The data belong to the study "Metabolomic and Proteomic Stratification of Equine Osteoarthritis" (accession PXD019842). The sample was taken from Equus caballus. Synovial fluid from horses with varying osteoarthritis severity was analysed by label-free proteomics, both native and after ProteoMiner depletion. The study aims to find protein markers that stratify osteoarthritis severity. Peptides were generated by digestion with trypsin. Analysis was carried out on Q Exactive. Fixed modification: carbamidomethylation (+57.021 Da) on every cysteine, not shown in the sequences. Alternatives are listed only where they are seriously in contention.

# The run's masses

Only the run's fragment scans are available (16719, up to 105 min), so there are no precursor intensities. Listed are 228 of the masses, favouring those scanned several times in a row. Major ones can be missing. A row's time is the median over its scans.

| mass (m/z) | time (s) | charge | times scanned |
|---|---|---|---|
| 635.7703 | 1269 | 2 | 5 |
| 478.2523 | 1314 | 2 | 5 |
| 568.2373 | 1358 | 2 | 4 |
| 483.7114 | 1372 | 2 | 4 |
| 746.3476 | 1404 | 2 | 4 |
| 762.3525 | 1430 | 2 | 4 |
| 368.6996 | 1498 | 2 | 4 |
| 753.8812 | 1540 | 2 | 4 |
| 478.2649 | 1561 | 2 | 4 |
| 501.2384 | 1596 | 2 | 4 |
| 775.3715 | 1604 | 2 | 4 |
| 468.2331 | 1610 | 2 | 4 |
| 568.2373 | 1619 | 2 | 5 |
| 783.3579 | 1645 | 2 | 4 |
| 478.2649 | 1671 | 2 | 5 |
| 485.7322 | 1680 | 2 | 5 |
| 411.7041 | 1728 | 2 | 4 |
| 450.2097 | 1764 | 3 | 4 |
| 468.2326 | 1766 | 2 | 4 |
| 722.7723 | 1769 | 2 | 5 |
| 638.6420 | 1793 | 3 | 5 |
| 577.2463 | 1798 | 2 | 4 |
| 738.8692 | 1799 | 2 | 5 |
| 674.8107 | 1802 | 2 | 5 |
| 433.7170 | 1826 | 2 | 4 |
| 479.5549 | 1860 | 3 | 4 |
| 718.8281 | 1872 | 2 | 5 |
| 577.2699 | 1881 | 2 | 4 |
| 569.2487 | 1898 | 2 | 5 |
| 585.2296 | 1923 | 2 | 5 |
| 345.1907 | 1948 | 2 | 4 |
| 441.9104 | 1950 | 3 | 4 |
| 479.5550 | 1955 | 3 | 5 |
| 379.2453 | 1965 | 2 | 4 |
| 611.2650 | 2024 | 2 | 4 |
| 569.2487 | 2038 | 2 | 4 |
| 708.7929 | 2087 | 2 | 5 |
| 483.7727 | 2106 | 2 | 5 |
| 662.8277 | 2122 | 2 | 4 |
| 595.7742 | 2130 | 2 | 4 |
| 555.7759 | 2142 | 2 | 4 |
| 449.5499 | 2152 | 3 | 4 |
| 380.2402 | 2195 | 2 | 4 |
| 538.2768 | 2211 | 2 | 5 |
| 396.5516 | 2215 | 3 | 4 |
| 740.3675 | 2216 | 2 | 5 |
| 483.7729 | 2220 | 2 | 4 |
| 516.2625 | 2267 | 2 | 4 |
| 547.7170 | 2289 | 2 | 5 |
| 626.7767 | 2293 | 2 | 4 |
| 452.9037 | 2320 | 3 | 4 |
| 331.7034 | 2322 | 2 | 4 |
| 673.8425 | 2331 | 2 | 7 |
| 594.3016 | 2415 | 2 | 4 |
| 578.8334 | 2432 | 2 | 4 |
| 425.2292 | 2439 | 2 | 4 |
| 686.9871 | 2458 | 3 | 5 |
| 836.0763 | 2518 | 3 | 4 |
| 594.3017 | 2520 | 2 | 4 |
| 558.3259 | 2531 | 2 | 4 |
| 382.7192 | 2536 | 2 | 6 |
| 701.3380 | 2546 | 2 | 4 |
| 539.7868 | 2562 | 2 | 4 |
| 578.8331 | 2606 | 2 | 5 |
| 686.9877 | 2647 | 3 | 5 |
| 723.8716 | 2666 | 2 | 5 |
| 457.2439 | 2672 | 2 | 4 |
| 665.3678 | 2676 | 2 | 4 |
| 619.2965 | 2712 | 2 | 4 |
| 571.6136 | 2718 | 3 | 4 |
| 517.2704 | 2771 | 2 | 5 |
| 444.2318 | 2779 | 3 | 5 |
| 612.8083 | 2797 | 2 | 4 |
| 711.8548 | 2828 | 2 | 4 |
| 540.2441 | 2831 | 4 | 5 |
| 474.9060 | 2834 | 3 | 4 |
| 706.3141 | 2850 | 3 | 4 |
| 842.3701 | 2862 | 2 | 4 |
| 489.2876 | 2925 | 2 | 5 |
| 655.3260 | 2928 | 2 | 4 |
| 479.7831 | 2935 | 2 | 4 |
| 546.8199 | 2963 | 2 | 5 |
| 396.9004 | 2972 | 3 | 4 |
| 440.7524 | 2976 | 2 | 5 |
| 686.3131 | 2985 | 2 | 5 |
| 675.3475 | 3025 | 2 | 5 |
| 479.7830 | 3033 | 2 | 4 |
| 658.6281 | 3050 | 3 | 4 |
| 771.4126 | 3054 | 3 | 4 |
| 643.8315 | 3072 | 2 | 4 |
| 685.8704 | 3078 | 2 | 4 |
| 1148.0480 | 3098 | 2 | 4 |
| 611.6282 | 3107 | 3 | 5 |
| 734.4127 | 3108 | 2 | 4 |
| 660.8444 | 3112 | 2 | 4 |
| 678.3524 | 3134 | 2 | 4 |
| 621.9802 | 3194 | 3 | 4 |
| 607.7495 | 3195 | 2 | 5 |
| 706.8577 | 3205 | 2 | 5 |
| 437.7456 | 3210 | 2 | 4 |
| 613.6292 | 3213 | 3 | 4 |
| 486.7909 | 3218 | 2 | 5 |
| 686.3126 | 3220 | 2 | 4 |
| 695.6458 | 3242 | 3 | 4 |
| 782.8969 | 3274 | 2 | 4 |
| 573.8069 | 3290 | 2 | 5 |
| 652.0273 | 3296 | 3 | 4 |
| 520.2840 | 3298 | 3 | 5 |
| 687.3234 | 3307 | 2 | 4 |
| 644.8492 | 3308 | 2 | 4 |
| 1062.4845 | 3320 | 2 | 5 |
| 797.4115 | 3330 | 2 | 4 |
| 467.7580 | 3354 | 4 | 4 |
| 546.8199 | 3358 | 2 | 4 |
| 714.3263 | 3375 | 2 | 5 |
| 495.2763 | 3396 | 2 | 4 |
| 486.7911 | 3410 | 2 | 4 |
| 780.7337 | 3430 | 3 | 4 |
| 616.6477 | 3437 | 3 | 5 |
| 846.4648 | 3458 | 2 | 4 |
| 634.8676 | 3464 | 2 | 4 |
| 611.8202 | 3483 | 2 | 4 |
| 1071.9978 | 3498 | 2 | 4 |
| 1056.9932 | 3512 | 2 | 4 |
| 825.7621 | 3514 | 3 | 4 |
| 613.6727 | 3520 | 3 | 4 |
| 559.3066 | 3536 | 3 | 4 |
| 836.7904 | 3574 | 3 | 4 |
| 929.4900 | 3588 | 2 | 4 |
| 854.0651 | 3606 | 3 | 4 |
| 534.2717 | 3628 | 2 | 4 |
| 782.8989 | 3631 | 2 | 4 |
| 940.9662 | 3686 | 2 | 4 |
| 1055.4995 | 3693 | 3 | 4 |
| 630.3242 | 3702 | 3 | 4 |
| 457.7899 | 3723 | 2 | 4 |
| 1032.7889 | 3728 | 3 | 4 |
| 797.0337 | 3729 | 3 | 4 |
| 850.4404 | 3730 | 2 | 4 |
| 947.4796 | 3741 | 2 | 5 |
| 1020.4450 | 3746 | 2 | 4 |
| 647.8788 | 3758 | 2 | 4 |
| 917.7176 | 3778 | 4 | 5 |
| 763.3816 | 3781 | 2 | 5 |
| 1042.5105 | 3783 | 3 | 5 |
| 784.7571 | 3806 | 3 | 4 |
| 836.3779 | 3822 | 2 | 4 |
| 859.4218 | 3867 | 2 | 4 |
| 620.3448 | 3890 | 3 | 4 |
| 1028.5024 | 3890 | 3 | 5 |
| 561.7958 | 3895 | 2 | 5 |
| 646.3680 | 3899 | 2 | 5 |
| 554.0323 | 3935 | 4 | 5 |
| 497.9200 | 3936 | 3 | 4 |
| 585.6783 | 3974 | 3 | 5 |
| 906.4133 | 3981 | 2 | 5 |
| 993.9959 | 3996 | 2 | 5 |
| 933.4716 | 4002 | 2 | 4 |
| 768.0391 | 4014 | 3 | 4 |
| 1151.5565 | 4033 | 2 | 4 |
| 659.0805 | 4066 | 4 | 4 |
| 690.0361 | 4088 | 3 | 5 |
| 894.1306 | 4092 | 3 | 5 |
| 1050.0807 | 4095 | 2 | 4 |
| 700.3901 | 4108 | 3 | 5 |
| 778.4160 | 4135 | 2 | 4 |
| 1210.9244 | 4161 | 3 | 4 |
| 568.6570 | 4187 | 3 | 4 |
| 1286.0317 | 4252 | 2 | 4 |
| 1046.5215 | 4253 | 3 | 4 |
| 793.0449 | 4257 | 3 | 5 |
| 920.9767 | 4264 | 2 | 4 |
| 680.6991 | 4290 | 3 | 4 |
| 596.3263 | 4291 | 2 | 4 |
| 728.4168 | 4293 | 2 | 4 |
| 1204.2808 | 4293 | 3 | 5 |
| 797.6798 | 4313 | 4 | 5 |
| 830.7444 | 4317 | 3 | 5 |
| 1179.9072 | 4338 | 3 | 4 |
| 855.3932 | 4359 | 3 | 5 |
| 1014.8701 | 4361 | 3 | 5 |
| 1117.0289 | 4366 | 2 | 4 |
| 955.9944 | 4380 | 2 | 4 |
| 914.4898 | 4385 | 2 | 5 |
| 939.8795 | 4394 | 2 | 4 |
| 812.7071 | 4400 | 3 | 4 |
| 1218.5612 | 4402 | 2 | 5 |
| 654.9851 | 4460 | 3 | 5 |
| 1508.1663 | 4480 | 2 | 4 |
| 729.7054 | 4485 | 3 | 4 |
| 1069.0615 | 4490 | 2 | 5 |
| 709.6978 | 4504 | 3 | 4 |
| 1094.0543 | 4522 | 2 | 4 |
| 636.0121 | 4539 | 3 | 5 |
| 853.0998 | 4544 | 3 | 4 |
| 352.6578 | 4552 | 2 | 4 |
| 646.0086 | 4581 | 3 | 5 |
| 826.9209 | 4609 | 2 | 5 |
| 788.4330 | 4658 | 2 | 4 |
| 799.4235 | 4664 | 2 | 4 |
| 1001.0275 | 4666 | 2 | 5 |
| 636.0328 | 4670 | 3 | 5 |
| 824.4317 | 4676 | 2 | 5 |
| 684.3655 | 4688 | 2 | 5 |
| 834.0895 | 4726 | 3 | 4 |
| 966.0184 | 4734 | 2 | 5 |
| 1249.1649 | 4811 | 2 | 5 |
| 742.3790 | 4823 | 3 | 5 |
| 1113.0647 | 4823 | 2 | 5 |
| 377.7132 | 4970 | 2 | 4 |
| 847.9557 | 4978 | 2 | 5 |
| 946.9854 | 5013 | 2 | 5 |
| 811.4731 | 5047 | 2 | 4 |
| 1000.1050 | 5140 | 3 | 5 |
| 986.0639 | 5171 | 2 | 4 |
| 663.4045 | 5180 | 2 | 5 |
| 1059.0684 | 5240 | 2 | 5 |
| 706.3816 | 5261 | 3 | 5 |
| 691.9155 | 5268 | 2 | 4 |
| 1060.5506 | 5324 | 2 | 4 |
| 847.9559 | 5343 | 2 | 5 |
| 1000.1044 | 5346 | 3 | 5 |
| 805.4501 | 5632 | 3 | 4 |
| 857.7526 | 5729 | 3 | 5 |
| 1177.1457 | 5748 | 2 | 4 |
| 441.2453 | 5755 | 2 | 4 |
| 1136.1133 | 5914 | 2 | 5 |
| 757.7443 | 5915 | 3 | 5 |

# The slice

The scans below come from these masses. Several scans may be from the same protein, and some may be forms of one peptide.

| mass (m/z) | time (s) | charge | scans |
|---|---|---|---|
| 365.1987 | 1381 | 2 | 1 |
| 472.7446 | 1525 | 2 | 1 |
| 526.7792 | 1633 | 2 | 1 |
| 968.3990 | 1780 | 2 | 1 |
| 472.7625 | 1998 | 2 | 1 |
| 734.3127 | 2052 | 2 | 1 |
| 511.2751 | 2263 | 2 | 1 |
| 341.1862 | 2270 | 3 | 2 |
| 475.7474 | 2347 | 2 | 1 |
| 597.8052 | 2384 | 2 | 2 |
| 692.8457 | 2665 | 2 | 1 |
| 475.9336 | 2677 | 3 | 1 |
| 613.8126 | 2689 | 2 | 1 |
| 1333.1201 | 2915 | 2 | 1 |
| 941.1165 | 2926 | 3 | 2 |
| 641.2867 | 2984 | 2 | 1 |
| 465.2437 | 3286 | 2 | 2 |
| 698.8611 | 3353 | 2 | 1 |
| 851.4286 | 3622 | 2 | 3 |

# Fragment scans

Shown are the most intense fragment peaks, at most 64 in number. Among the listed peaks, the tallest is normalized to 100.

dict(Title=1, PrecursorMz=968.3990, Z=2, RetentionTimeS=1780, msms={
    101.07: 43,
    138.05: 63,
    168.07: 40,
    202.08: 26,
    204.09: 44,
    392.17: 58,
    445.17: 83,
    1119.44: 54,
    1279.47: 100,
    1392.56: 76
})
Peak assignments:
101.07 immonium Q
202.08 b2
392.17 y3
445.17 b4
1119.44 y10
1279.47 y11
1392.56 y12
Ranking:
1. NSQDVICSNAGTCHCGR (prob. 0.90)
Source protein: Integrin beta-like protein 1 (ITGBL1, A0A9L0SZM1)

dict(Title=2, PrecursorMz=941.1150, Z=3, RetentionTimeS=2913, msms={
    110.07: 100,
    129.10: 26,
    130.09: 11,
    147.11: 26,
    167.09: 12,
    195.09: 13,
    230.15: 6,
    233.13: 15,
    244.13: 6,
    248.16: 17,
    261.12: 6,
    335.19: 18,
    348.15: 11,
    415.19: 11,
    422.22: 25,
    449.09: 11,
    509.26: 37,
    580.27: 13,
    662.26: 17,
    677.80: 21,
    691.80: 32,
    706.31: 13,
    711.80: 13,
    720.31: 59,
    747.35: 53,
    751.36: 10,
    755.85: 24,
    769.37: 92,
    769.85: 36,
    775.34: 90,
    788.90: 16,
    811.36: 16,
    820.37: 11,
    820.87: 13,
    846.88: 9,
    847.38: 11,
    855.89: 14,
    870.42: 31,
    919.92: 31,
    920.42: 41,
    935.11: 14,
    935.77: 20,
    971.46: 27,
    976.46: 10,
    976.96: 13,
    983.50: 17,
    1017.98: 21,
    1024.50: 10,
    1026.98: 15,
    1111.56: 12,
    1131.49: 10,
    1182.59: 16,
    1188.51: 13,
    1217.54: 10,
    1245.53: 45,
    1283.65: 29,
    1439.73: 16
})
Peak assignments:
110.07 immonium H
129.10 y1-H2O
130.09 y1-NH3
147.11 y1
167.09 internal-GH-CO
195.09 internal-GH
230.15 y2-H2O
233.13 internal-PY-CO
248.16 y2
261.12 internal-PY
335.19 y3
348.15 internal-PYS
415.19 b3
422.22 y4
509.26 y5
662.26 b5
691.80 b12++
711.80 b13-NH3++
720.31 b13++
747.35 a6
751.36 y7-H2O
769.37 y7
769.85 b14++
775.34 b6
788.90 y15++
811.36 b15-H2O++
820.37 b15++
820.87 b15++ isotope
846.88 b16-H2O++
847.38 b16-H2O++ isotope
855.89 b16++
870.42 y8
919.92 b17++
920.42 b17++ isotope
935.11 precursor-H2O+++
971.46 b8
976.46 b18++
976.96 b18++ isotope
983.50 y9
1017.98 b19-H2O++
1026.98 b19++
1111.56 y10
1131.49 b9
1182.59 y11
1188.51 b10
1217.54 a11
1245.53 b11
1283.65 y12
1439.73 y14
Ranking:
1. REECSIPVCGGHGVTAQLTPYSSSTK (prob. 0.99)
Source protein: Prothrombin (F2, F7BFJ1)

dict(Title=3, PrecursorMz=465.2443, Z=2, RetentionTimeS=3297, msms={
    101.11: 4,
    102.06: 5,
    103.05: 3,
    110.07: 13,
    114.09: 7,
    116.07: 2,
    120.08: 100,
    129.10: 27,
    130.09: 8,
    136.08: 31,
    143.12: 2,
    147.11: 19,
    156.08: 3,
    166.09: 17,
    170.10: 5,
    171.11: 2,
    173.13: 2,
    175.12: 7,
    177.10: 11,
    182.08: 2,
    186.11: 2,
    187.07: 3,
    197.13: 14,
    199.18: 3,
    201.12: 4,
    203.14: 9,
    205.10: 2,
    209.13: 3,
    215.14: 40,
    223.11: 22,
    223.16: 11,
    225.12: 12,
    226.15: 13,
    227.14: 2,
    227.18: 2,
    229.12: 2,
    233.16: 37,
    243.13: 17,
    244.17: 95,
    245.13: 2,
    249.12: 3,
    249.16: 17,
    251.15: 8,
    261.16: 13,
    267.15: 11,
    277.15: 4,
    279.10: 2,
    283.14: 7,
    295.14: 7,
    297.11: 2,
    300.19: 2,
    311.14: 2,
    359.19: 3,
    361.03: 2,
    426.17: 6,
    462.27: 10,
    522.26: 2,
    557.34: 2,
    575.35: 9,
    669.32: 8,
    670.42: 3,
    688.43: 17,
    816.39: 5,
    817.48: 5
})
Peak assignments:
101.11 immonium K
120.08 immonium F
129.10 y1-H2O
130.09 y1-NH3
136.08 immonium Y
147.11 y1
226.15 y2-H2O
227.14 y2-NH3
233.16 a2
244.17 y2
261.16 b2
267.15 internal-FF-CO
279.10 internal-YD
283.14 internal-FY-CO
295.14 internal-FF
311.14 internal-FY
359.19 y3
426.17 internal-FYD
522.26 y4
669.32 y5
816.39 y6
Ranking:
1. IFFYDPK (prob. 0.99)
Source protein: Paraoxonase (PON1, A0A9L0T0M3)
Another precursor seems to contribute: LELLSLSR (2+), giving y1 175.12, b2 243.13, y4 462.27, y5 575.35, y6 688.43, y7 817.48

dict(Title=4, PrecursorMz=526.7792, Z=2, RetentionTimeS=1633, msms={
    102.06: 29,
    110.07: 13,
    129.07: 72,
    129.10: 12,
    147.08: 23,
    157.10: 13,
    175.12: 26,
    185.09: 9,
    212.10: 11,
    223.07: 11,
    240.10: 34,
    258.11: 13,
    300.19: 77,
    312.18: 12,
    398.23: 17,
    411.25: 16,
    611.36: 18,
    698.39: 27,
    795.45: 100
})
Peak assignments:
102.06 a1
110.07 immonium H
157.10 internal-PS-CO
175.12 y1
185.09 internal-PS
240.10 b2-H2O
258.11 b2
300.19 internal-SIV
312.18 y2
398.23 y7++
411.25 y3
611.36 y5
698.39 y6
795.45 y7
Ranking:
1. EQPSSIVHR (prob. 0.99)
Source protein: EGF-containing fibulin-like extracellular matrix protein 2 (EFEMP2, A0A5F5PL54)

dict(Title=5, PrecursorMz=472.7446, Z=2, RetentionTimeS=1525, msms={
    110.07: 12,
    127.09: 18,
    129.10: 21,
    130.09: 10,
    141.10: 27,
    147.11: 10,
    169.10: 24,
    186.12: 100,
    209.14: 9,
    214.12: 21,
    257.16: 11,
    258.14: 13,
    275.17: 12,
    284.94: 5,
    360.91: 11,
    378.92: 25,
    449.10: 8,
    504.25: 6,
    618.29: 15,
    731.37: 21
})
Peak assignments:
129.10 y1-H2O
130.09 y1-NH3
147.11 y1
186.12 a2
214.12 b2
257.16 y2-H2O
258.14 y2-NH3
275.17 y2
504.25 y4
618.29 y5
731.37 y6
Ranking:
1. NVLNNDQK (prob. 0.99)
Source protein: Thrombospondin-4 (THBS4, F7E0P3)

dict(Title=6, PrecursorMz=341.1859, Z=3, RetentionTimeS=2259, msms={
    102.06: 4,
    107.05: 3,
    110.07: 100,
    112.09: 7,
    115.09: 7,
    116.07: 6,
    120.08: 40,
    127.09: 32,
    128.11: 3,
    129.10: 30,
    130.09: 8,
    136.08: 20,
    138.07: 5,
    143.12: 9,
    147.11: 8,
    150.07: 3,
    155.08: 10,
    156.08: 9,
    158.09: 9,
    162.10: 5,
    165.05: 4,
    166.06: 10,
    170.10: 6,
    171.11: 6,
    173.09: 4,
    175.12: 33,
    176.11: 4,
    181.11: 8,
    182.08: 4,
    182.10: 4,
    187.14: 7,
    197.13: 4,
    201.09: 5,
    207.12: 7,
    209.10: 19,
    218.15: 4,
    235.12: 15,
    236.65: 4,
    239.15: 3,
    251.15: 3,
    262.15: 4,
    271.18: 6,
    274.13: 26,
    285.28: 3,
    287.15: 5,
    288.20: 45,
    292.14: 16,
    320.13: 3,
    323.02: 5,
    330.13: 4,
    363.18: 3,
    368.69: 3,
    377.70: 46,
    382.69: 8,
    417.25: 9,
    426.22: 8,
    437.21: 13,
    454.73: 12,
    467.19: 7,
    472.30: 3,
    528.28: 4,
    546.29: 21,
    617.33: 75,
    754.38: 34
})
Peak assignments:
102.06 immonium E
110.07 immonium H
112.09 immonium R-NH3
127.09 internal-GP-CO
143.12 a2
155.08 internal-GP
158.09 y1-NH3
171.11 b2
173.09 internal-AE-CO
175.12 y1
181.11 internal-HA-CO
201.09 internal-AE
207.12 internal-PH-CO
209.10 internal-HA
235.12 internal-PH
271.18 y2-NH3
288.20 y2
292.14 internal-GPH
330.13 internal-AEE
363.18 internal-GPHA
368.69 y6-H2O++
377.70 y6++
417.25 y3
426.22 y7++
454.73 y8++
467.19 internal-HAEE
528.28 y4-H2O
546.29 y4
617.33 y5
754.38 y6
Ranking:
1. LGPHAEELR (prob. 0.99)
Source protein: Apolipoprotein A-IV (APOA4, A0A5F5PEE6)

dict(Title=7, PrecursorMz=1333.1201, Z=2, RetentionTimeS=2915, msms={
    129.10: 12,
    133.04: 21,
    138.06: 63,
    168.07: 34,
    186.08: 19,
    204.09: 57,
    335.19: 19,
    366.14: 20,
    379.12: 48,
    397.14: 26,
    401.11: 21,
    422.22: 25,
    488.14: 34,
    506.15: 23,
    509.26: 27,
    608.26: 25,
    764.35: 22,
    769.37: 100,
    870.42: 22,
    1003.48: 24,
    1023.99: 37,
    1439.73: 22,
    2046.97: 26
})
Compared with scan 2, this peptide measures about 156.10 Da lighter. Shared peaks include scan 2's y3, y4, y5, y7, y8 and y14. Shifted by that mass: that scan's b5 to 506.15 (b4 here).
Peak assignments:
129.10 y1-H2O
133.04 immonium C(cam)
335.19 y3
401.11 b3-H2O
422.22 y4
488.14 b4-H2O
506.15 b4
509.26 y5
608.26 internal-PVCGGH
769.37 y7
870.42 y8
1023.99 y20++
1439.73 y14
2046.97 y20
Ranking:
1. EECSIPVCGGHGVTAQLTPYSSSTK (prob. 0.90)
Source protein: Prothrombin (F2, F7BFJ1)

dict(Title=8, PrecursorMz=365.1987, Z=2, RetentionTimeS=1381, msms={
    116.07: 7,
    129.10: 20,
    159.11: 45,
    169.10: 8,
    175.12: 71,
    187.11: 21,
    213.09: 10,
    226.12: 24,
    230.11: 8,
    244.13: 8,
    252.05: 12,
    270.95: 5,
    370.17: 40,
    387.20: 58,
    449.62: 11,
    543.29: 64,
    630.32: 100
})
Peak assignments:
159.11 a2
169.10 b2-H2O
175.12 y1
187.11 b2
213.09 internal-PD
226.12 b3-H2O
244.13 b3
370.17 y3-NH3
387.20 y3
543.29 y5
630.32 y6
Ranking:
1. VSGVPDR (prob. 0.99)
Source protein: a variant or close relative of Immmunoglobulin lambda light chain variable region (IGL, A0A0A1E938)

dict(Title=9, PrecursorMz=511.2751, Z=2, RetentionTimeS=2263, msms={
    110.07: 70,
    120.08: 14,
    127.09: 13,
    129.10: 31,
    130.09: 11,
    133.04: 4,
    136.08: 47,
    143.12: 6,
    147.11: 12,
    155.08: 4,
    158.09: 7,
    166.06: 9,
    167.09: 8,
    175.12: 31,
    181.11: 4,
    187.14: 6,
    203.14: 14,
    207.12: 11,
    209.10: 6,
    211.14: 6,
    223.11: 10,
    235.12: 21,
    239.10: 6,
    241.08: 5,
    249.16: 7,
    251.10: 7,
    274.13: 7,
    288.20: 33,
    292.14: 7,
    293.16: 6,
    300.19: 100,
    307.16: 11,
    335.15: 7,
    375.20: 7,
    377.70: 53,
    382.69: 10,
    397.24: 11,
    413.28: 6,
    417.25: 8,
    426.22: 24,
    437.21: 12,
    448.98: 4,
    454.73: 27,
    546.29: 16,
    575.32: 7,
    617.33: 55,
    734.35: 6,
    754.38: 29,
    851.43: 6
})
Same neutral mass as scan 6, in a different charge state and at about the same time. Recurring here: scan 6's y2, y3, y4, y5, y6, y6++, y7++ and y8++.
Peak assignments:
110.07 immonium H
127.09 internal-GP-CO
143.12 a2
155.08 internal-GP
158.09 y1-NH3
175.12 y1
181.11 internal-HA-CO
207.12 internal-PH-CO
209.10 internal-HA
235.12 internal-PH
288.20 y2
292.14 internal-GPH
377.70 y6++
417.25 y3
426.22 y7++
454.73 y8++
546.29 y4
617.33 y5
734.35 b7
754.38 y6
851.43 y7
Ranking:
1. LGPHAEELR (prob. 0.99)
Source protein: Apolipoprotein A-IV (APOA4, A0A5F5PEE6)

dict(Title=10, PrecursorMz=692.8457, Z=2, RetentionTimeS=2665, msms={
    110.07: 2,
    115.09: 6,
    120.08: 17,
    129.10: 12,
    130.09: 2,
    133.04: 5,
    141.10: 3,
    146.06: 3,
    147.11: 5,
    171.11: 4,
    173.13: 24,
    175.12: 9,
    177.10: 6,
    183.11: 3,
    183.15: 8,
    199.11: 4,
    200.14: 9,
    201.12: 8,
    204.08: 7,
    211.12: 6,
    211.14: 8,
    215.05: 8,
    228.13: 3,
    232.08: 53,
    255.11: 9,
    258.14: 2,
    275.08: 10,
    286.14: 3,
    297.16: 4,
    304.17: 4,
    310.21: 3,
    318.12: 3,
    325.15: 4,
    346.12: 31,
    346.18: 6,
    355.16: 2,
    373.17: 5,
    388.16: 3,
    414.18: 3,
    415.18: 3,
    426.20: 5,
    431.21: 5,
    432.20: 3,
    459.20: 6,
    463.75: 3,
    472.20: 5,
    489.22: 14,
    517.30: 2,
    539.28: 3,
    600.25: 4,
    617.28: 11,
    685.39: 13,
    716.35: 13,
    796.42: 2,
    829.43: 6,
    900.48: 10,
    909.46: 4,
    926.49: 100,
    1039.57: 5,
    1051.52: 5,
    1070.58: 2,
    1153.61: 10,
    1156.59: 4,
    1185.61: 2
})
Peak assignments:
133.04 immonium C(cam)
175.12 y1
183.15 internal-LP-CO
200.14 internal-NL-CO
204.08 a2
211.14 internal-LP
228.13 internal-NL
232.08 b2
275.08 internal-CN
310.21 internal-PIV
318.12 a3
346.12 b3
388.16 internal-CNL
415.18 y3-NH3
431.21 a4
432.20 y3
459.20 b4
463.75 y8++
472.20 y4-NH3
489.22 y4
600.25 y5-NH3
617.28 y5
716.35 y6
829.43 y7
909.46 y8-NH3
926.49 y8
1039.57 y9
1153.61 y10
Ranking:
1. ACNLPIVQGPCR (prob. 0.99)
Source protein: Protein AMBP (AMBP, A0A5F5PEG5)

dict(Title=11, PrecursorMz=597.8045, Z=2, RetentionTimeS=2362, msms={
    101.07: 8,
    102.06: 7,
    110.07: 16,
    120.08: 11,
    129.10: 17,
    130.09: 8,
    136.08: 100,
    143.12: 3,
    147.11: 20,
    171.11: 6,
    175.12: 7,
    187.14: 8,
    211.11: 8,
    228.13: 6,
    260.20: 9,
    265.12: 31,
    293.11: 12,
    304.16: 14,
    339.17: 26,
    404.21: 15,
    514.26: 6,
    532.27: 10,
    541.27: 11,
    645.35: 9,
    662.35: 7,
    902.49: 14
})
Peak assignments:
101.07 immonium Q
102.06 immonium E
129.10 y1-H2O
130.09 y1-NH3
136.08 immonium Y
147.11 y1
265.12 a2
293.11 b2
404.21 y4
514.26 y5-H2O
532.27 y5
645.35 y6
902.49 y9
Ranking:
1. YEGSLLQGAEK (prob. 0.99)
Source protein: Complement component C6 (C6, A0A5F5PZ48)

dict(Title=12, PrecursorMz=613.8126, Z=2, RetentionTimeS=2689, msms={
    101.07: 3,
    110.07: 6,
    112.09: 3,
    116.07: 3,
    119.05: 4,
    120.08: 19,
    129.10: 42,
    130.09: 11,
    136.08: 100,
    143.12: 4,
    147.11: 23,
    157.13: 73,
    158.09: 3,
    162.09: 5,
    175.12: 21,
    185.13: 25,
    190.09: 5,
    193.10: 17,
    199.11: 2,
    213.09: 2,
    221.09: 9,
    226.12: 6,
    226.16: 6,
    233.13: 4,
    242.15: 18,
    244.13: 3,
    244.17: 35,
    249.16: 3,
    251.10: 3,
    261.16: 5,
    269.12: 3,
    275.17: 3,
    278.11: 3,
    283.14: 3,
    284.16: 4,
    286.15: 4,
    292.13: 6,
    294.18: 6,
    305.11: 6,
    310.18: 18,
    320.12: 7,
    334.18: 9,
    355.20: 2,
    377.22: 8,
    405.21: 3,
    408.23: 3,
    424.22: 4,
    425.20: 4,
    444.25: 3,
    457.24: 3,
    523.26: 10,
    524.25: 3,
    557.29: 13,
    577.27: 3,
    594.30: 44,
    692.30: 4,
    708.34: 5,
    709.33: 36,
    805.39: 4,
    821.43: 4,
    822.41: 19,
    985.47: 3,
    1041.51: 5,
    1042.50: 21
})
Peak assignments:
101.07 immonium Q
112.09 immonium R-NH3
136.08 immonium Y
157.13 a2
158.09 y1-NH3
175.12 y1
185.13 b2
193.10 internal-GY-CO
221.09 internal-GY
242.15 b3
286.15 y2-NH3
292.13 internal-YQ
334.18 internal-IGY
377.22 a4
405.21 b4
523.26 y4
577.27 y5-NH3
594.30 y5
692.30 y6-NH3
709.33 y6
805.39 y7-NH3
822.41 y7
985.47 y8
1042.50 y9
Ranking:
1. AIGYLN[Deamidated]AGYQR (prob. 0.99)
Source protein: Alpha-2-macroglobulin (A2M, F6QAD8)

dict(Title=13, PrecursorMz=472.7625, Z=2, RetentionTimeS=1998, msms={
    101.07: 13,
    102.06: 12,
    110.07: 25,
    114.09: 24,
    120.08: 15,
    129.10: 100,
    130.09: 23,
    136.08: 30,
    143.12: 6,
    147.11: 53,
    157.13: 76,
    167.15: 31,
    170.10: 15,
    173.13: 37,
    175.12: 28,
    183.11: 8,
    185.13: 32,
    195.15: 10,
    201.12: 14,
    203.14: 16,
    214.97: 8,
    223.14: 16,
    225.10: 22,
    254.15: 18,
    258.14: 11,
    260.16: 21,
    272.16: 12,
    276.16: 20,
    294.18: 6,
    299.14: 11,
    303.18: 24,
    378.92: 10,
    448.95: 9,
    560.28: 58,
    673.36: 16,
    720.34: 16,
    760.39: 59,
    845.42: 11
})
Peak assignments:
157.13 a2
175.12 y1
185.13 b2
254.15 b3-H2O
272.16 b3
560.28 y5
760.39 y7
Ranking:
1. IASISNSPR (prob. 0.99)
Source protein: Membrane integral NOTCH2 associated receptor 1 (MINAR1, A0A3Q2I9N2)

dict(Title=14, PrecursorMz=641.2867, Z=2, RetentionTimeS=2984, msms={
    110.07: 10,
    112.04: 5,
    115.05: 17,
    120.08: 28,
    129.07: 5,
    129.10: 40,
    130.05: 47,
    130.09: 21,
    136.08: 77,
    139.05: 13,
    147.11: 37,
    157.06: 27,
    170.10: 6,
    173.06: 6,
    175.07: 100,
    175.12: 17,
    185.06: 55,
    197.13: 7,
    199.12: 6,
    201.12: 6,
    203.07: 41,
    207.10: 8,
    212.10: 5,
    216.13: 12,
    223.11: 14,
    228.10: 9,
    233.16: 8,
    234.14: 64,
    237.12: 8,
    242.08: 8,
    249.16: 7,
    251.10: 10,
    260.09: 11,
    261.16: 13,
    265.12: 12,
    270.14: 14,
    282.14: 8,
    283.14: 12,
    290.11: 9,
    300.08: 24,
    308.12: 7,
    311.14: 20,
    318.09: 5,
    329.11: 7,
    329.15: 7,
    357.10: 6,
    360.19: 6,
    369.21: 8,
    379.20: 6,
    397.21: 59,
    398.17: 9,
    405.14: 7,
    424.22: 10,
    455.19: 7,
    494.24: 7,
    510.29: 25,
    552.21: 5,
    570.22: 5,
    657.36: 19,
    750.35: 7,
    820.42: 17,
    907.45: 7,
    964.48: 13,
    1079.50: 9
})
Peak assignments:
120.08 immonium F
129.10 y1-H2O
130.09 y1-NH3
136.08 immonium Y
147.11 y1
173.06 internal-DG
175.07 a2
185.06 b2-H2O
203.07 b2
216.13 y2-H2O
223.11 internal-SY-CO
233.16 internal-FL-CO
234.14 y2
242.08 internal-SDG-H2O
251.10 internal-SY
260.09 internal-SDG
261.16 internal-FL
283.14 internal-YF-CO
290.11 internal-GSY-H2O
300.08 b3-H2O
308.12 internal-GSY
311.14 internal-YF
318.09 b3
357.10 b4-H2O
379.20 y3-H2O
397.21 y3
398.17 internal-SYF
424.22 internal-YFL
455.19 internal-GSYF
510.29 y4
657.36 y5
820.42 y6
907.45 y7
964.48 y8
1079.50 y9
Ranking:
1. DSDGSYFLYSK (prob. 0.95)
Source protein: Immunoglobulin heavy constant mu (IGHM, A0A5F5PLA4)

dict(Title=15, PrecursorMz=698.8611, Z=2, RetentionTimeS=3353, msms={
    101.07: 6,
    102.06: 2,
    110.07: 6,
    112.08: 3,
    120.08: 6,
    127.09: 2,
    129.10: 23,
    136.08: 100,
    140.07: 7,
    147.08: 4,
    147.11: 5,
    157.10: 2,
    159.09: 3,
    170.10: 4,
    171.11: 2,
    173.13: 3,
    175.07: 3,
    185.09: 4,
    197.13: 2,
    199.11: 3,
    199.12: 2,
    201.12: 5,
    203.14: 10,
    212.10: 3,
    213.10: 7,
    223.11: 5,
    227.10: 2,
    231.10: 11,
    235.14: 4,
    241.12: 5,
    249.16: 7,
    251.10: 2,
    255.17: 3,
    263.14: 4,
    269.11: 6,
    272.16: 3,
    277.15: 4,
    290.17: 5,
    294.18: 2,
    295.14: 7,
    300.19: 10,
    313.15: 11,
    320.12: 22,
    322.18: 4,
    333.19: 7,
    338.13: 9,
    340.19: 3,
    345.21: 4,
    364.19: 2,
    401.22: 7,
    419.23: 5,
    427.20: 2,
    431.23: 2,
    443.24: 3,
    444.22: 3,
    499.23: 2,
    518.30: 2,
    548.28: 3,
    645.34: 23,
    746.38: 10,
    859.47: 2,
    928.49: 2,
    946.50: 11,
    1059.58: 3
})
Peak assignments:
101.07 immonium Q
129.10 y1-H2O
136.08 immonium Y
147.08 a2
147.11 y1
157.10 internal-PS-CO
159.09 immonium W
171.11 internal-TP-CO
173.13 internal-LS-CO
175.07 b2
185.09 internal-PS
199.11 internal-TP
201.12 internal-LS
223.11 internal-SY-CO
249.16 internal-YL-CO
251.10 internal-SY
277.15 internal-YL
295.14 internal-PSQ-H2O
313.15 internal-PSQ
320.12 b3-H2O
333.19 y2
338.13 b3
364.19 internal-SYL
443.24 y3-H2O
444.22 y3-NH3
499.23 internal-PSQW
548.28 y4
645.34 y5
746.38 y6
859.47 y7
928.49 y8-H2O
946.50 y8
1059.58 y9
Ranking:
1. SSYLSLTPSQWK (prob. 0.99)
Source protein: a variant or close relative of Immmunoglobulin lambda light chain variable region (IGL, A0A0A1E6L5)

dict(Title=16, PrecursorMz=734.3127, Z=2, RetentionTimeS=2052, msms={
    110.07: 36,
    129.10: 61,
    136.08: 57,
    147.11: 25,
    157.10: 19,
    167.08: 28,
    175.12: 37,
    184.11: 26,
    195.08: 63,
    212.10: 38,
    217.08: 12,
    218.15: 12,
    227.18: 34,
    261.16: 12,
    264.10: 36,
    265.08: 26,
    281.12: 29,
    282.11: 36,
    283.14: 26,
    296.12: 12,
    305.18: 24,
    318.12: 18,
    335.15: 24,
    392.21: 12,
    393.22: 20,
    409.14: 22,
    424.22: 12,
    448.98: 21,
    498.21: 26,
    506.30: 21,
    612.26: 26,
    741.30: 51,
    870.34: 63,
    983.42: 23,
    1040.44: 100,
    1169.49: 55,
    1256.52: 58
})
Peak assignments:
136.08 immonium Y
175.12 y1
184.11 a2
195.08 b2-NH3
212.10 b2
217.08 internal-SE
281.12 b3-H2O
282.11 b3-NH3
318.12 y2-NH3
335.15 y2
498.21 y3
612.26 y4
741.30 y5
870.34 y6
983.42 y7
1040.44 y8
1169.49 y9
1256.52 y10
Ranking:
1. NPSEGLEENYCR (prob. 0.99)
Source protein: Plasminogen (PLG, A0A9L0SQ87)

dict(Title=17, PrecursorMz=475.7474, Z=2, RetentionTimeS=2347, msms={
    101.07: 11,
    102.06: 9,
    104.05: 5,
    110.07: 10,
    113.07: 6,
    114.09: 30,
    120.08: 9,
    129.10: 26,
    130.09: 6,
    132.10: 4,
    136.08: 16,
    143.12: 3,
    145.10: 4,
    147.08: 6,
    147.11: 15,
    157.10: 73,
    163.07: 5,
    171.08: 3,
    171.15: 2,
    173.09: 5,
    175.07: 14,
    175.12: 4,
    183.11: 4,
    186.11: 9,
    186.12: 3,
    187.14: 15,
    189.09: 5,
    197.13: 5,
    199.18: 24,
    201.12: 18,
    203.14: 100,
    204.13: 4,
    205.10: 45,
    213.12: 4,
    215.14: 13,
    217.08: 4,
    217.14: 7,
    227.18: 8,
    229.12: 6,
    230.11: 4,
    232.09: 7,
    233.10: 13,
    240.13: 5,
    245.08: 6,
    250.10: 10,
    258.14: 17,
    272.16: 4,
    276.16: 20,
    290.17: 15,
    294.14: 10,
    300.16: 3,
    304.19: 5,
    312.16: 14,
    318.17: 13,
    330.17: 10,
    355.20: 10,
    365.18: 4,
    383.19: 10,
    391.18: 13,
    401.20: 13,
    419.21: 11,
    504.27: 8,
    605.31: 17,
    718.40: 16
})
Peak assignments:
102.06 immonium E
104.05 immonium M
129.10 y1-H2O
130.09 y1-NH3
147.11 y1
205.10 a2
233.10 b2
258.14 y2-H2O
276.16 y2
312.16 internal-TLD-H2O
330.17 internal-TLD
391.18 y3
504.27 y4
605.31 y5
718.40 y6
Ranking:
1. TMITLDEK (prob. 0.99)
Source protein: Mimecan (OGN, F6PVJ6)

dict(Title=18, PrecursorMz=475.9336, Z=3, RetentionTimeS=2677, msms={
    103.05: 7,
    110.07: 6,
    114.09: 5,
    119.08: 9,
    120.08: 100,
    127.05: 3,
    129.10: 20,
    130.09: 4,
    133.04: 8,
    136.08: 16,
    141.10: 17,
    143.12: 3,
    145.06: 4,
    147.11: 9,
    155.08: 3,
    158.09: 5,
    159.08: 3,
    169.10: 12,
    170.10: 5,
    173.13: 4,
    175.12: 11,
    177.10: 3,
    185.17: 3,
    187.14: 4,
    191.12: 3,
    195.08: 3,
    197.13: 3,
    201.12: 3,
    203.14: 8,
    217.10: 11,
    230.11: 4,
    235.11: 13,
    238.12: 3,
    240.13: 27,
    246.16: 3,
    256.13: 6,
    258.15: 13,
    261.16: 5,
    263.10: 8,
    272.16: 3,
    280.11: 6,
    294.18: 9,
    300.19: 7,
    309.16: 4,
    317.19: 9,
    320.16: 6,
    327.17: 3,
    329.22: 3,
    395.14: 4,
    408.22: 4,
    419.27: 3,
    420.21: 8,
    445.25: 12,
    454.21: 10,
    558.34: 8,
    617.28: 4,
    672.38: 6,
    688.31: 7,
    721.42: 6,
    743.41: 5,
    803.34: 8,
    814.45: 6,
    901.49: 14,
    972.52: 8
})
Peak assignments:
127.05 b2-H2O
145.06 b2
158.09 y1-NH3
175.12 y1
230.11 internal-ASA
238.12 internal-PAS-H2O
240.13 b3-H2O
246.16 y2
256.13 internal-PAS
258.15 b3
300.19 internal-SLV
317.19 y3
327.17 internal-PASA
445.25 y4
558.34 y5
672.38 y6
743.41 y7
814.45 y8
901.49 y9
972.52 y10
Ranking:
1. GSLVPASAANLQAAR (prob. 0.99)
Source protein: Inter-alpha-trypsin inhibitor heavy chain H1 (ITIH1, A0A9L0S1S1)
Another precursor seems to contribute: FDAYCFK (2+), giving y1 147.11, b2 263.10, y2 294.18, y3 454.21, y4 617.28, y5 688.31, y6 803.34

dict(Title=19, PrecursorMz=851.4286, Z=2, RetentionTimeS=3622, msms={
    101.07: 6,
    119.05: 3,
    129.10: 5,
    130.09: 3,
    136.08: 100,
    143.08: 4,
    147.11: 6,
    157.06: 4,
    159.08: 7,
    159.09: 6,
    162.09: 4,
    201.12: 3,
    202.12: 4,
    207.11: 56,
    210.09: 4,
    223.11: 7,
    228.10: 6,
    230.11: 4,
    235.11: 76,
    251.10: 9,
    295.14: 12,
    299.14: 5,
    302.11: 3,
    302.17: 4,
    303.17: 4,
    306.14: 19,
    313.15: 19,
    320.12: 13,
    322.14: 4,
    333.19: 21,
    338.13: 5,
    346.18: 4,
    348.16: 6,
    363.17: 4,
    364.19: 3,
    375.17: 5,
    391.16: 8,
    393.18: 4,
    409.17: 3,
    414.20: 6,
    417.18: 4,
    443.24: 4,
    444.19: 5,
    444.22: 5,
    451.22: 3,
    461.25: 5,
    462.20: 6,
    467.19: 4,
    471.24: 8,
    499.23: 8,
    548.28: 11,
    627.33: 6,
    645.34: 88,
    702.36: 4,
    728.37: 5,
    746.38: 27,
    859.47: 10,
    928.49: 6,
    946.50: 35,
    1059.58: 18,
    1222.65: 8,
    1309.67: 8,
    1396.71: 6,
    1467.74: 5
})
Against scan 15, the neutral mass is about 305.13 Da heavier. Shared peaks include that scan's y1, y2, y4, y5, y6, y7, y8 and y9.
Peak assignments:
101.07 immonium Q
129.10 y1-H2O
130.09 y1-NH3
136.08 immonium Y
143.08 internal-AA
147.11 y1
159.08 internal-AS
159.09 immonium W
201.12 internal-LS
207.11 a2
223.11 internal-SY-CO
230.11 internal-AAS
235.11 b2
251.10 internal-SY
295.14 internal-PSQ-H2O
302.17 internal-SLT
306.14 b3
313.15 internal-PSQ
320.12 internal-SSY-H2O
333.19 y2
338.13 internal-SSY
346.18 internal-SYL-H2O
364.19 internal-SYL
375.17 b4-H2O
393.18 b4
409.17 internal-ASSY
414.20 internal-TPSQ
443.24 y3-H2O
444.22 y3-NH3
451.22 internal-SSYL
461.25 y3
462.20 b5-H2O
499.23 internal-PSQW
548.28 y4
627.33 y5-H2O
645.34 y5
728.37 y6-H2O
746.38 y6
859.47 y7
928.49 y8-H2O
946.50 y8
1059.58 y9
1222.65 y10
1309.67 y11
1396.71 y12
1467.74 y13
Ranking:
1. YAASSYLSLTPSQWK (prob. 0.99)
Source protein: a variant or close relative of Immmunoglobulin lambda light chain variable region (IGL, A0A0A1E6L5)

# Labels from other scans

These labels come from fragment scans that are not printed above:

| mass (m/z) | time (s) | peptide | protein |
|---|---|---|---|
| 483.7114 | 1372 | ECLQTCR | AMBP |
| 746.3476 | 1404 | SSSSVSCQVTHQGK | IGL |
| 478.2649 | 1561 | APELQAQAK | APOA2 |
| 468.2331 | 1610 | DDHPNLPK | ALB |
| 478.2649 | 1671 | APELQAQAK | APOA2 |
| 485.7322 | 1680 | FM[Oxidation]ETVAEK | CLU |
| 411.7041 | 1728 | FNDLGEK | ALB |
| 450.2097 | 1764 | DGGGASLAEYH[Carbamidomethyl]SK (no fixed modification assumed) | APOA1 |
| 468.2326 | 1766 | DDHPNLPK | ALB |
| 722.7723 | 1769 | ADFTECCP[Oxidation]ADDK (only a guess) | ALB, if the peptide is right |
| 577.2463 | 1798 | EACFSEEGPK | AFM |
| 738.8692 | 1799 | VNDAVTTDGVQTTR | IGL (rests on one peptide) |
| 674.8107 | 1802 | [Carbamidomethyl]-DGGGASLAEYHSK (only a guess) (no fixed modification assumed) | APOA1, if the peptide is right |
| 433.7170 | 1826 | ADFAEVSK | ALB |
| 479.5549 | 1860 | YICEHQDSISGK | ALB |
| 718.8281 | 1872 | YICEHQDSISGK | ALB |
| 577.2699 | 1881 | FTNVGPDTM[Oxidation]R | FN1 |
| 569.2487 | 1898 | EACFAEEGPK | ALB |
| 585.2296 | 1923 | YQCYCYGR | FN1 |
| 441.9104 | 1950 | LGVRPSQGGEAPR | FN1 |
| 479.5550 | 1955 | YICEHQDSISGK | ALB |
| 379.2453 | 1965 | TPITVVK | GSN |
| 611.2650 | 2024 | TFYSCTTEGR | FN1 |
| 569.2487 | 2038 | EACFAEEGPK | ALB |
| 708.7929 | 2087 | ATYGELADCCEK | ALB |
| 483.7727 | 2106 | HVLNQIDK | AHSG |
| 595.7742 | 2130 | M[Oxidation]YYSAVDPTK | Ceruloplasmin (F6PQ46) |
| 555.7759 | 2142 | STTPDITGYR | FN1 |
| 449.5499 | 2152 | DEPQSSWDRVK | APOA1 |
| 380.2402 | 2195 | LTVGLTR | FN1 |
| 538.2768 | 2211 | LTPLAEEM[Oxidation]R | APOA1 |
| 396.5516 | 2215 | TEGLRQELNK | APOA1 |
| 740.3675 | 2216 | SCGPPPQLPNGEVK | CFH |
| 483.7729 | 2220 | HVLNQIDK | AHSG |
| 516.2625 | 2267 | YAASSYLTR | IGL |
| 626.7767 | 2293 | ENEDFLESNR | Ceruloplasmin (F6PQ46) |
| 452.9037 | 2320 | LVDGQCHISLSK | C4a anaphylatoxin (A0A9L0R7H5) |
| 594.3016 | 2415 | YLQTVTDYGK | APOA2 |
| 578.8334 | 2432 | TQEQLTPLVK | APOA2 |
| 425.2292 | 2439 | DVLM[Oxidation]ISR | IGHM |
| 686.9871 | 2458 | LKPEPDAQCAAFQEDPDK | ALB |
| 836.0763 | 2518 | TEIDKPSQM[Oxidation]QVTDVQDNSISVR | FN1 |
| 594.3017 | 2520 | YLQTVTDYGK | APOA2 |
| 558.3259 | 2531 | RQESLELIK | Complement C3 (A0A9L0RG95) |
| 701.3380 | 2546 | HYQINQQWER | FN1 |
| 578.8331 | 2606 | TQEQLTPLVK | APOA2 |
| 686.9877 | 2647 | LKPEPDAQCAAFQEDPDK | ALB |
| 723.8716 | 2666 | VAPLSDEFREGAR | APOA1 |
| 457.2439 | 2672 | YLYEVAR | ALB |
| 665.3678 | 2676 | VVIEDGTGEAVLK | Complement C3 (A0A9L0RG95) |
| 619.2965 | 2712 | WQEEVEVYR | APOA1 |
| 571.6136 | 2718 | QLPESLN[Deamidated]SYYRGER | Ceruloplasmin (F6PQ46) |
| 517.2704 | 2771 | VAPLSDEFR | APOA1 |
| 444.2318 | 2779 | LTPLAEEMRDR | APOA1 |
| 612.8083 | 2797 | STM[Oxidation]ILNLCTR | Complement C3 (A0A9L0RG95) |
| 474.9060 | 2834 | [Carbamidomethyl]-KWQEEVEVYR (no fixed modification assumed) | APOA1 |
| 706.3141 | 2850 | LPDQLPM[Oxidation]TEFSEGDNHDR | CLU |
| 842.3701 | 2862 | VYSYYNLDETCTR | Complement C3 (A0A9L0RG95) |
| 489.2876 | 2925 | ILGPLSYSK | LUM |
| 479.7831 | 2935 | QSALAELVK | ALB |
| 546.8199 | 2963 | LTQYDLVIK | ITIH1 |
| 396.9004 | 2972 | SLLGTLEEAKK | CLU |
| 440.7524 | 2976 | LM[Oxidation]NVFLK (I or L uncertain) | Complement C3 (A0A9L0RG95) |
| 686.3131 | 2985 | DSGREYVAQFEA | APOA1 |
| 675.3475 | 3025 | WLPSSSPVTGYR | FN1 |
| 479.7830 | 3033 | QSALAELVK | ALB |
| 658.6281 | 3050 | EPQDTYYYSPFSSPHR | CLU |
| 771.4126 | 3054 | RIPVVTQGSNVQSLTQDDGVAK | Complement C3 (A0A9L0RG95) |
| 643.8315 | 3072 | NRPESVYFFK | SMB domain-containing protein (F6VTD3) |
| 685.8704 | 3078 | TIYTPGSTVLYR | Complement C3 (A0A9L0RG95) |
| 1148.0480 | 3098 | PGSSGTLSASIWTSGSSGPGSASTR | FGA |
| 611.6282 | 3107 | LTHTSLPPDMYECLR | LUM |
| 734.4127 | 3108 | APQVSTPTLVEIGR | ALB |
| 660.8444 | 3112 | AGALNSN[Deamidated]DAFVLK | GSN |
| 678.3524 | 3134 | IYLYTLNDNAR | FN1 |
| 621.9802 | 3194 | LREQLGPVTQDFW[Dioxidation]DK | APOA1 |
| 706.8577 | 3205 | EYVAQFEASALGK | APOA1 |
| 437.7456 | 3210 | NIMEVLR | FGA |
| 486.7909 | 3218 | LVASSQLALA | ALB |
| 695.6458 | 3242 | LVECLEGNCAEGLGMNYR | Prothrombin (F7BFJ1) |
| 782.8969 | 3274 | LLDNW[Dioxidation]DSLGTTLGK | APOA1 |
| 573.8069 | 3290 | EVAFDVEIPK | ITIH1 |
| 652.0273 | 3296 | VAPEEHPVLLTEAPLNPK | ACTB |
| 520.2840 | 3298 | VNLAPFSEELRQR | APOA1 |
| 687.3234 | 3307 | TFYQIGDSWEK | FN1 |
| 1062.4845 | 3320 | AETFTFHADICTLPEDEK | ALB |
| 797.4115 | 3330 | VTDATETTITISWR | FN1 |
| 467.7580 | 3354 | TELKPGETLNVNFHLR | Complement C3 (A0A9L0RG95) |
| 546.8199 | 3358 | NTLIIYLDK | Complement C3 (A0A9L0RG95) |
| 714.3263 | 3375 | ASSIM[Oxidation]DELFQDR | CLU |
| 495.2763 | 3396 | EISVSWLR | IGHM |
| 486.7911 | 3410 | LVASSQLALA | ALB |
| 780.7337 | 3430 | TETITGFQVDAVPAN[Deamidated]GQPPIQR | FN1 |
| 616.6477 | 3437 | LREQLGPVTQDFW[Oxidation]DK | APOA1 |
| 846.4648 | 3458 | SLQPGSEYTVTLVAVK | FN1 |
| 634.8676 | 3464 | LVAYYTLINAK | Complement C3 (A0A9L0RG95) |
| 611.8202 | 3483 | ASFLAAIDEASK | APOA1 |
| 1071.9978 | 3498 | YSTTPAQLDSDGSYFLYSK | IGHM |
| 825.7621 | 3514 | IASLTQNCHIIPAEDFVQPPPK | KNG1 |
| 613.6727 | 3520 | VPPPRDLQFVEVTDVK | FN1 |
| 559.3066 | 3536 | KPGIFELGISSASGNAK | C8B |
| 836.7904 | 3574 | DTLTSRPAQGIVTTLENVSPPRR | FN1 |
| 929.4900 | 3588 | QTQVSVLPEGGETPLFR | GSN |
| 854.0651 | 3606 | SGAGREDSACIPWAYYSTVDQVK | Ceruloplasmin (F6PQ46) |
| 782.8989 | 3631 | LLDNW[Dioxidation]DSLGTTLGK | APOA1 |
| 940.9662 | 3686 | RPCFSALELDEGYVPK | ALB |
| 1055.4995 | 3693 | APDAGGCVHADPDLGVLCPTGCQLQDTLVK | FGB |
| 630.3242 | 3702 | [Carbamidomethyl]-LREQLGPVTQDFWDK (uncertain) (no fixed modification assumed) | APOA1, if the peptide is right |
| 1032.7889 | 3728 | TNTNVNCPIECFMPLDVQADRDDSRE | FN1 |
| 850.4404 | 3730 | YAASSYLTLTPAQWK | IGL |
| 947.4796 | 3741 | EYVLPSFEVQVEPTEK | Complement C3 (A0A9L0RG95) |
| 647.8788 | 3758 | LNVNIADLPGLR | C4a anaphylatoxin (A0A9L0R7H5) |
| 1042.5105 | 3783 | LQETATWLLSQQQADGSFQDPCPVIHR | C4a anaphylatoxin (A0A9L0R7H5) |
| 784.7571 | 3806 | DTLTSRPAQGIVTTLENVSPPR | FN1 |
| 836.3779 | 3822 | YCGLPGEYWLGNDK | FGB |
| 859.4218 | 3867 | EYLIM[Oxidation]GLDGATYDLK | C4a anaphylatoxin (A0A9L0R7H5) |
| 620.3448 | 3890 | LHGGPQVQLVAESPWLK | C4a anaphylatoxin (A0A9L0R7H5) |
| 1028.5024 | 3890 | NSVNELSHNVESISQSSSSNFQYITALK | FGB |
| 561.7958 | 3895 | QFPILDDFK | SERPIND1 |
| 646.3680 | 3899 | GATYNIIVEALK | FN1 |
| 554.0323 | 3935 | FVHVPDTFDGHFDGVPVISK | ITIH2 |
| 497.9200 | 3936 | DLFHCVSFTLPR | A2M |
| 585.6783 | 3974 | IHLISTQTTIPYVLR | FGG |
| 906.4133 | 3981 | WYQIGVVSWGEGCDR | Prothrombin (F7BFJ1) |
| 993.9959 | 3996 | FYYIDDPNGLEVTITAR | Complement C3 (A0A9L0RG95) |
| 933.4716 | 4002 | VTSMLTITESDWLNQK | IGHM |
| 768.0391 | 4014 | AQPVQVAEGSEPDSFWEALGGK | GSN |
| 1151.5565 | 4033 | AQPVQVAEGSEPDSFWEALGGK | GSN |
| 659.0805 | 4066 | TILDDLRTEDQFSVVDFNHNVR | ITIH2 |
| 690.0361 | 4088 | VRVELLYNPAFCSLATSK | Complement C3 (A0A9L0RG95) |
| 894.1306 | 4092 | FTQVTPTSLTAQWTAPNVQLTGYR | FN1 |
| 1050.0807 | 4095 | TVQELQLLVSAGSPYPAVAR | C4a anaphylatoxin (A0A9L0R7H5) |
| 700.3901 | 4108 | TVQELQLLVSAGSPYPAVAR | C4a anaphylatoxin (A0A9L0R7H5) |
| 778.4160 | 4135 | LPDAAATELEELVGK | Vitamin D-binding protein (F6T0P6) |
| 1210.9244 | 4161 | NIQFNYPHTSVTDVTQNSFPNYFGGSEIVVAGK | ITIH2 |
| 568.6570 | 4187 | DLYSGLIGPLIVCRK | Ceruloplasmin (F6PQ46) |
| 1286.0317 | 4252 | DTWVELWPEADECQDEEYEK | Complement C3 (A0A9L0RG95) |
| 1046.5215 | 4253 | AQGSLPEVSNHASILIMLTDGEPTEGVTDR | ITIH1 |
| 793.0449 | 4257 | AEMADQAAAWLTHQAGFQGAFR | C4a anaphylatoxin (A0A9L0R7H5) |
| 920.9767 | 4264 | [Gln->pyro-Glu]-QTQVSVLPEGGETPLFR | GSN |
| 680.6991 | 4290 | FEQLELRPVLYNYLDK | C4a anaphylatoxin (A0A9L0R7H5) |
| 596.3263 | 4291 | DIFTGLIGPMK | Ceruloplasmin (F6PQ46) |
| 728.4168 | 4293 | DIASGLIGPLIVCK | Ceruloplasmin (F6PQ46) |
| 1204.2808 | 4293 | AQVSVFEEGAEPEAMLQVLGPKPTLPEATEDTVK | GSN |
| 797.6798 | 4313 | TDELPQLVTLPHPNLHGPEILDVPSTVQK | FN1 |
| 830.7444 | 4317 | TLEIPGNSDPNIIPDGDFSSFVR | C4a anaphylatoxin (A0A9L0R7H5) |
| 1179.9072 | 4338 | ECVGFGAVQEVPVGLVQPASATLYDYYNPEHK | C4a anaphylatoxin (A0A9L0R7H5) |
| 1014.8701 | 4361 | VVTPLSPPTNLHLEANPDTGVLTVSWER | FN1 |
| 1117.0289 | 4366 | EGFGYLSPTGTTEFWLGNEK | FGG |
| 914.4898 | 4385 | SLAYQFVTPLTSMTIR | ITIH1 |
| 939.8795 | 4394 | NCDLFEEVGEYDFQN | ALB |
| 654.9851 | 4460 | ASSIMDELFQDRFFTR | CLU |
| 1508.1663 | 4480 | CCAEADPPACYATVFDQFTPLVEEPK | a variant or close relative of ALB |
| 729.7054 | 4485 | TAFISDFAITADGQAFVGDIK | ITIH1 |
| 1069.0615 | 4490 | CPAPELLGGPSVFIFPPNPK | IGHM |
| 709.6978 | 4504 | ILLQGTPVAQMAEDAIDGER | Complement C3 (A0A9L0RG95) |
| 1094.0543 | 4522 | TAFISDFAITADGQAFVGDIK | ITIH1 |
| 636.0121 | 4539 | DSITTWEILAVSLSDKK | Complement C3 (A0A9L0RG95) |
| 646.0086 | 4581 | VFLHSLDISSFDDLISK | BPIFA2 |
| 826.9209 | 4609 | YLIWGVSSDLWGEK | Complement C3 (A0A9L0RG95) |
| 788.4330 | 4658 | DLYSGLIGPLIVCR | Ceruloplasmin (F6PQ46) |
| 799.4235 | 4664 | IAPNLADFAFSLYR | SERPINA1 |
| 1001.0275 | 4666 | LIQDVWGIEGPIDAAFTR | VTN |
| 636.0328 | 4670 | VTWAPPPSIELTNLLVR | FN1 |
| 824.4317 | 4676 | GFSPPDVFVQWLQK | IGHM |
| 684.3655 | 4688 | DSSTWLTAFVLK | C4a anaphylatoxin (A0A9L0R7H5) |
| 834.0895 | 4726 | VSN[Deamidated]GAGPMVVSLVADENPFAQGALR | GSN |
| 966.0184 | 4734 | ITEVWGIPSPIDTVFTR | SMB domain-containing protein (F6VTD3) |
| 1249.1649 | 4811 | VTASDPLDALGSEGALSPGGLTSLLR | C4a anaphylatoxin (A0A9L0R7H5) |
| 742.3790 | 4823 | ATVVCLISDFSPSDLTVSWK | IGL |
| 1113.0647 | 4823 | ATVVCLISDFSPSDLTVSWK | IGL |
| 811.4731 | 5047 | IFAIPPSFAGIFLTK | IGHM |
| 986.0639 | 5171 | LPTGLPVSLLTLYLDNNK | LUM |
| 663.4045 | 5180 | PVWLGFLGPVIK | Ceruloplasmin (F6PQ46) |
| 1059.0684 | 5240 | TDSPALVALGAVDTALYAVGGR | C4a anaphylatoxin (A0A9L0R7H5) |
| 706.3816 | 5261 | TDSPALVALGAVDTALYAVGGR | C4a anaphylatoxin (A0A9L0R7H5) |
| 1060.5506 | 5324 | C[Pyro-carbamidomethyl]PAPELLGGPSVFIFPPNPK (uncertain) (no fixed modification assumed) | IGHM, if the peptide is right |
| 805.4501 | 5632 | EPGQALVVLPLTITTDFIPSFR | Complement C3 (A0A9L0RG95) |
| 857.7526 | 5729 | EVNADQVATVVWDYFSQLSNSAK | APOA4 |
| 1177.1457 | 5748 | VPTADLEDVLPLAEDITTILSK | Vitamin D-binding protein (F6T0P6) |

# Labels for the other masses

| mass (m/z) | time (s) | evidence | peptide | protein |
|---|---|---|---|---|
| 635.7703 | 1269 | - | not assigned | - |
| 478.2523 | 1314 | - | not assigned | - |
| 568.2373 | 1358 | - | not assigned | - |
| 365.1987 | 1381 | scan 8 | VSGVPDR | a variant or close relative of IGL |
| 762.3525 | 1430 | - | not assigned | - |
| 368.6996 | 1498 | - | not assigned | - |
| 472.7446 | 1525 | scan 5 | NVLNNDQK | THBS4 |
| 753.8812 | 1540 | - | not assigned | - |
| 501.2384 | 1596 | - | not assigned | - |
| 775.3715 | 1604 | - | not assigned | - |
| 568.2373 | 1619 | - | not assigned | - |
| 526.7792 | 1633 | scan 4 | EQPSSIVHR | EFEMP2 |
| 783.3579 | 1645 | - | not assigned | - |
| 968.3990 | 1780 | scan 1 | NSQDVICSNAGTCHCGR | ITGBL1 |
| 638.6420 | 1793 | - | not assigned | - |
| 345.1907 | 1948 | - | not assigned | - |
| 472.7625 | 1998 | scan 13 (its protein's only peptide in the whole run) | IASISNSPR | MINAR1 (rests on one peptide) |
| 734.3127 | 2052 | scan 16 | NPSEGLEENYCR | PLG |
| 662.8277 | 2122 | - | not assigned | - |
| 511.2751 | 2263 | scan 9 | LGPHAEELR | APOA4 |
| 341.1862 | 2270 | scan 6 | LGPHAEELR | APOA4 |
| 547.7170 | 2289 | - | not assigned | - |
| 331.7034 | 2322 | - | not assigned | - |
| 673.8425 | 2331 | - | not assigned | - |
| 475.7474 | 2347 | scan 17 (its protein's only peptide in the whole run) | TMITLDEK | OGN (rests on one peptide) |
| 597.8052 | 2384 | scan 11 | YEGSLLQGAEK | Complement component C6 (A0A5F5PZ48) |
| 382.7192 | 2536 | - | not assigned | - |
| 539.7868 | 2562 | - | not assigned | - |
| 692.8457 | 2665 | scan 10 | ACNLPIVQGPCR | AMBP |
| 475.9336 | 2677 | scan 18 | GSLVPASAANLQAAR | ITIH1 |
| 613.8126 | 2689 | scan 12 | AIGYLN[Deamidated]AGYQR | A2M |
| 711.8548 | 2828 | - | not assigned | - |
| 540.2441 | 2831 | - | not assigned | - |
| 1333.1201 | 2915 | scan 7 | EECSIPVCGGHGVTAQLTPYSSSTK | Prothrombin (F7BFJ1) |
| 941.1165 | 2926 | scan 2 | REECSIPVCGGHGVTAQLTPYSSSTK | Prothrombin (F7BFJ1) |
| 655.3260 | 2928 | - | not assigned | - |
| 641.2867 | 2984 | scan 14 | DSDGSYFLYSK | IGHM |
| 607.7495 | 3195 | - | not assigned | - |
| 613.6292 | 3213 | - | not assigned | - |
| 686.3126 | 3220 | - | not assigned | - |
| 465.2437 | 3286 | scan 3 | IFFYDPK | PON1 |
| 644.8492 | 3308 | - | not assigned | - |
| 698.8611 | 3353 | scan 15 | SSYLSLTPSQWK | a variant or close relative of IGL |
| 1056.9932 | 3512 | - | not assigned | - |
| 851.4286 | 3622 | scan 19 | YAASSYLSLTPSQWK | a variant or close relative of IGL |
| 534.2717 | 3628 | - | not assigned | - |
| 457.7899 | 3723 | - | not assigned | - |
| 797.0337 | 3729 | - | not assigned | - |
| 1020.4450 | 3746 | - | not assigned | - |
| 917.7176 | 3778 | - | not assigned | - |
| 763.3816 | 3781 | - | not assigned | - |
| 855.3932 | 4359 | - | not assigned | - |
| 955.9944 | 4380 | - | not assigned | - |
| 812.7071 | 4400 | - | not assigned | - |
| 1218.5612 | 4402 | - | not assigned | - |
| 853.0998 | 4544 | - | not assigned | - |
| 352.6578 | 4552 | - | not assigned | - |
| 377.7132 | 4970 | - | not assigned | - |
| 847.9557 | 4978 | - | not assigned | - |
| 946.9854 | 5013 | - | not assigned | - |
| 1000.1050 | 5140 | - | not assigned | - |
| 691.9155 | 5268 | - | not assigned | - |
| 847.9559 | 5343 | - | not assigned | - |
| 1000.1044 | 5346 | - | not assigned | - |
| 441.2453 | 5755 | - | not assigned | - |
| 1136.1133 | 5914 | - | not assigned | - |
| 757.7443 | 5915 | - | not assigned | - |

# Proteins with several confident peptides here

- Scans 2 and 7: 2 peptides of Prothrombin (F2, F7BFJ1). These scans cover residues 179-204 of its 622 residues.
- Scans 15 and 19: 2 peptides of Immmunoglobulin lambda light chain variable region (IGL, A0A0A1E6L5) or of its close relatives.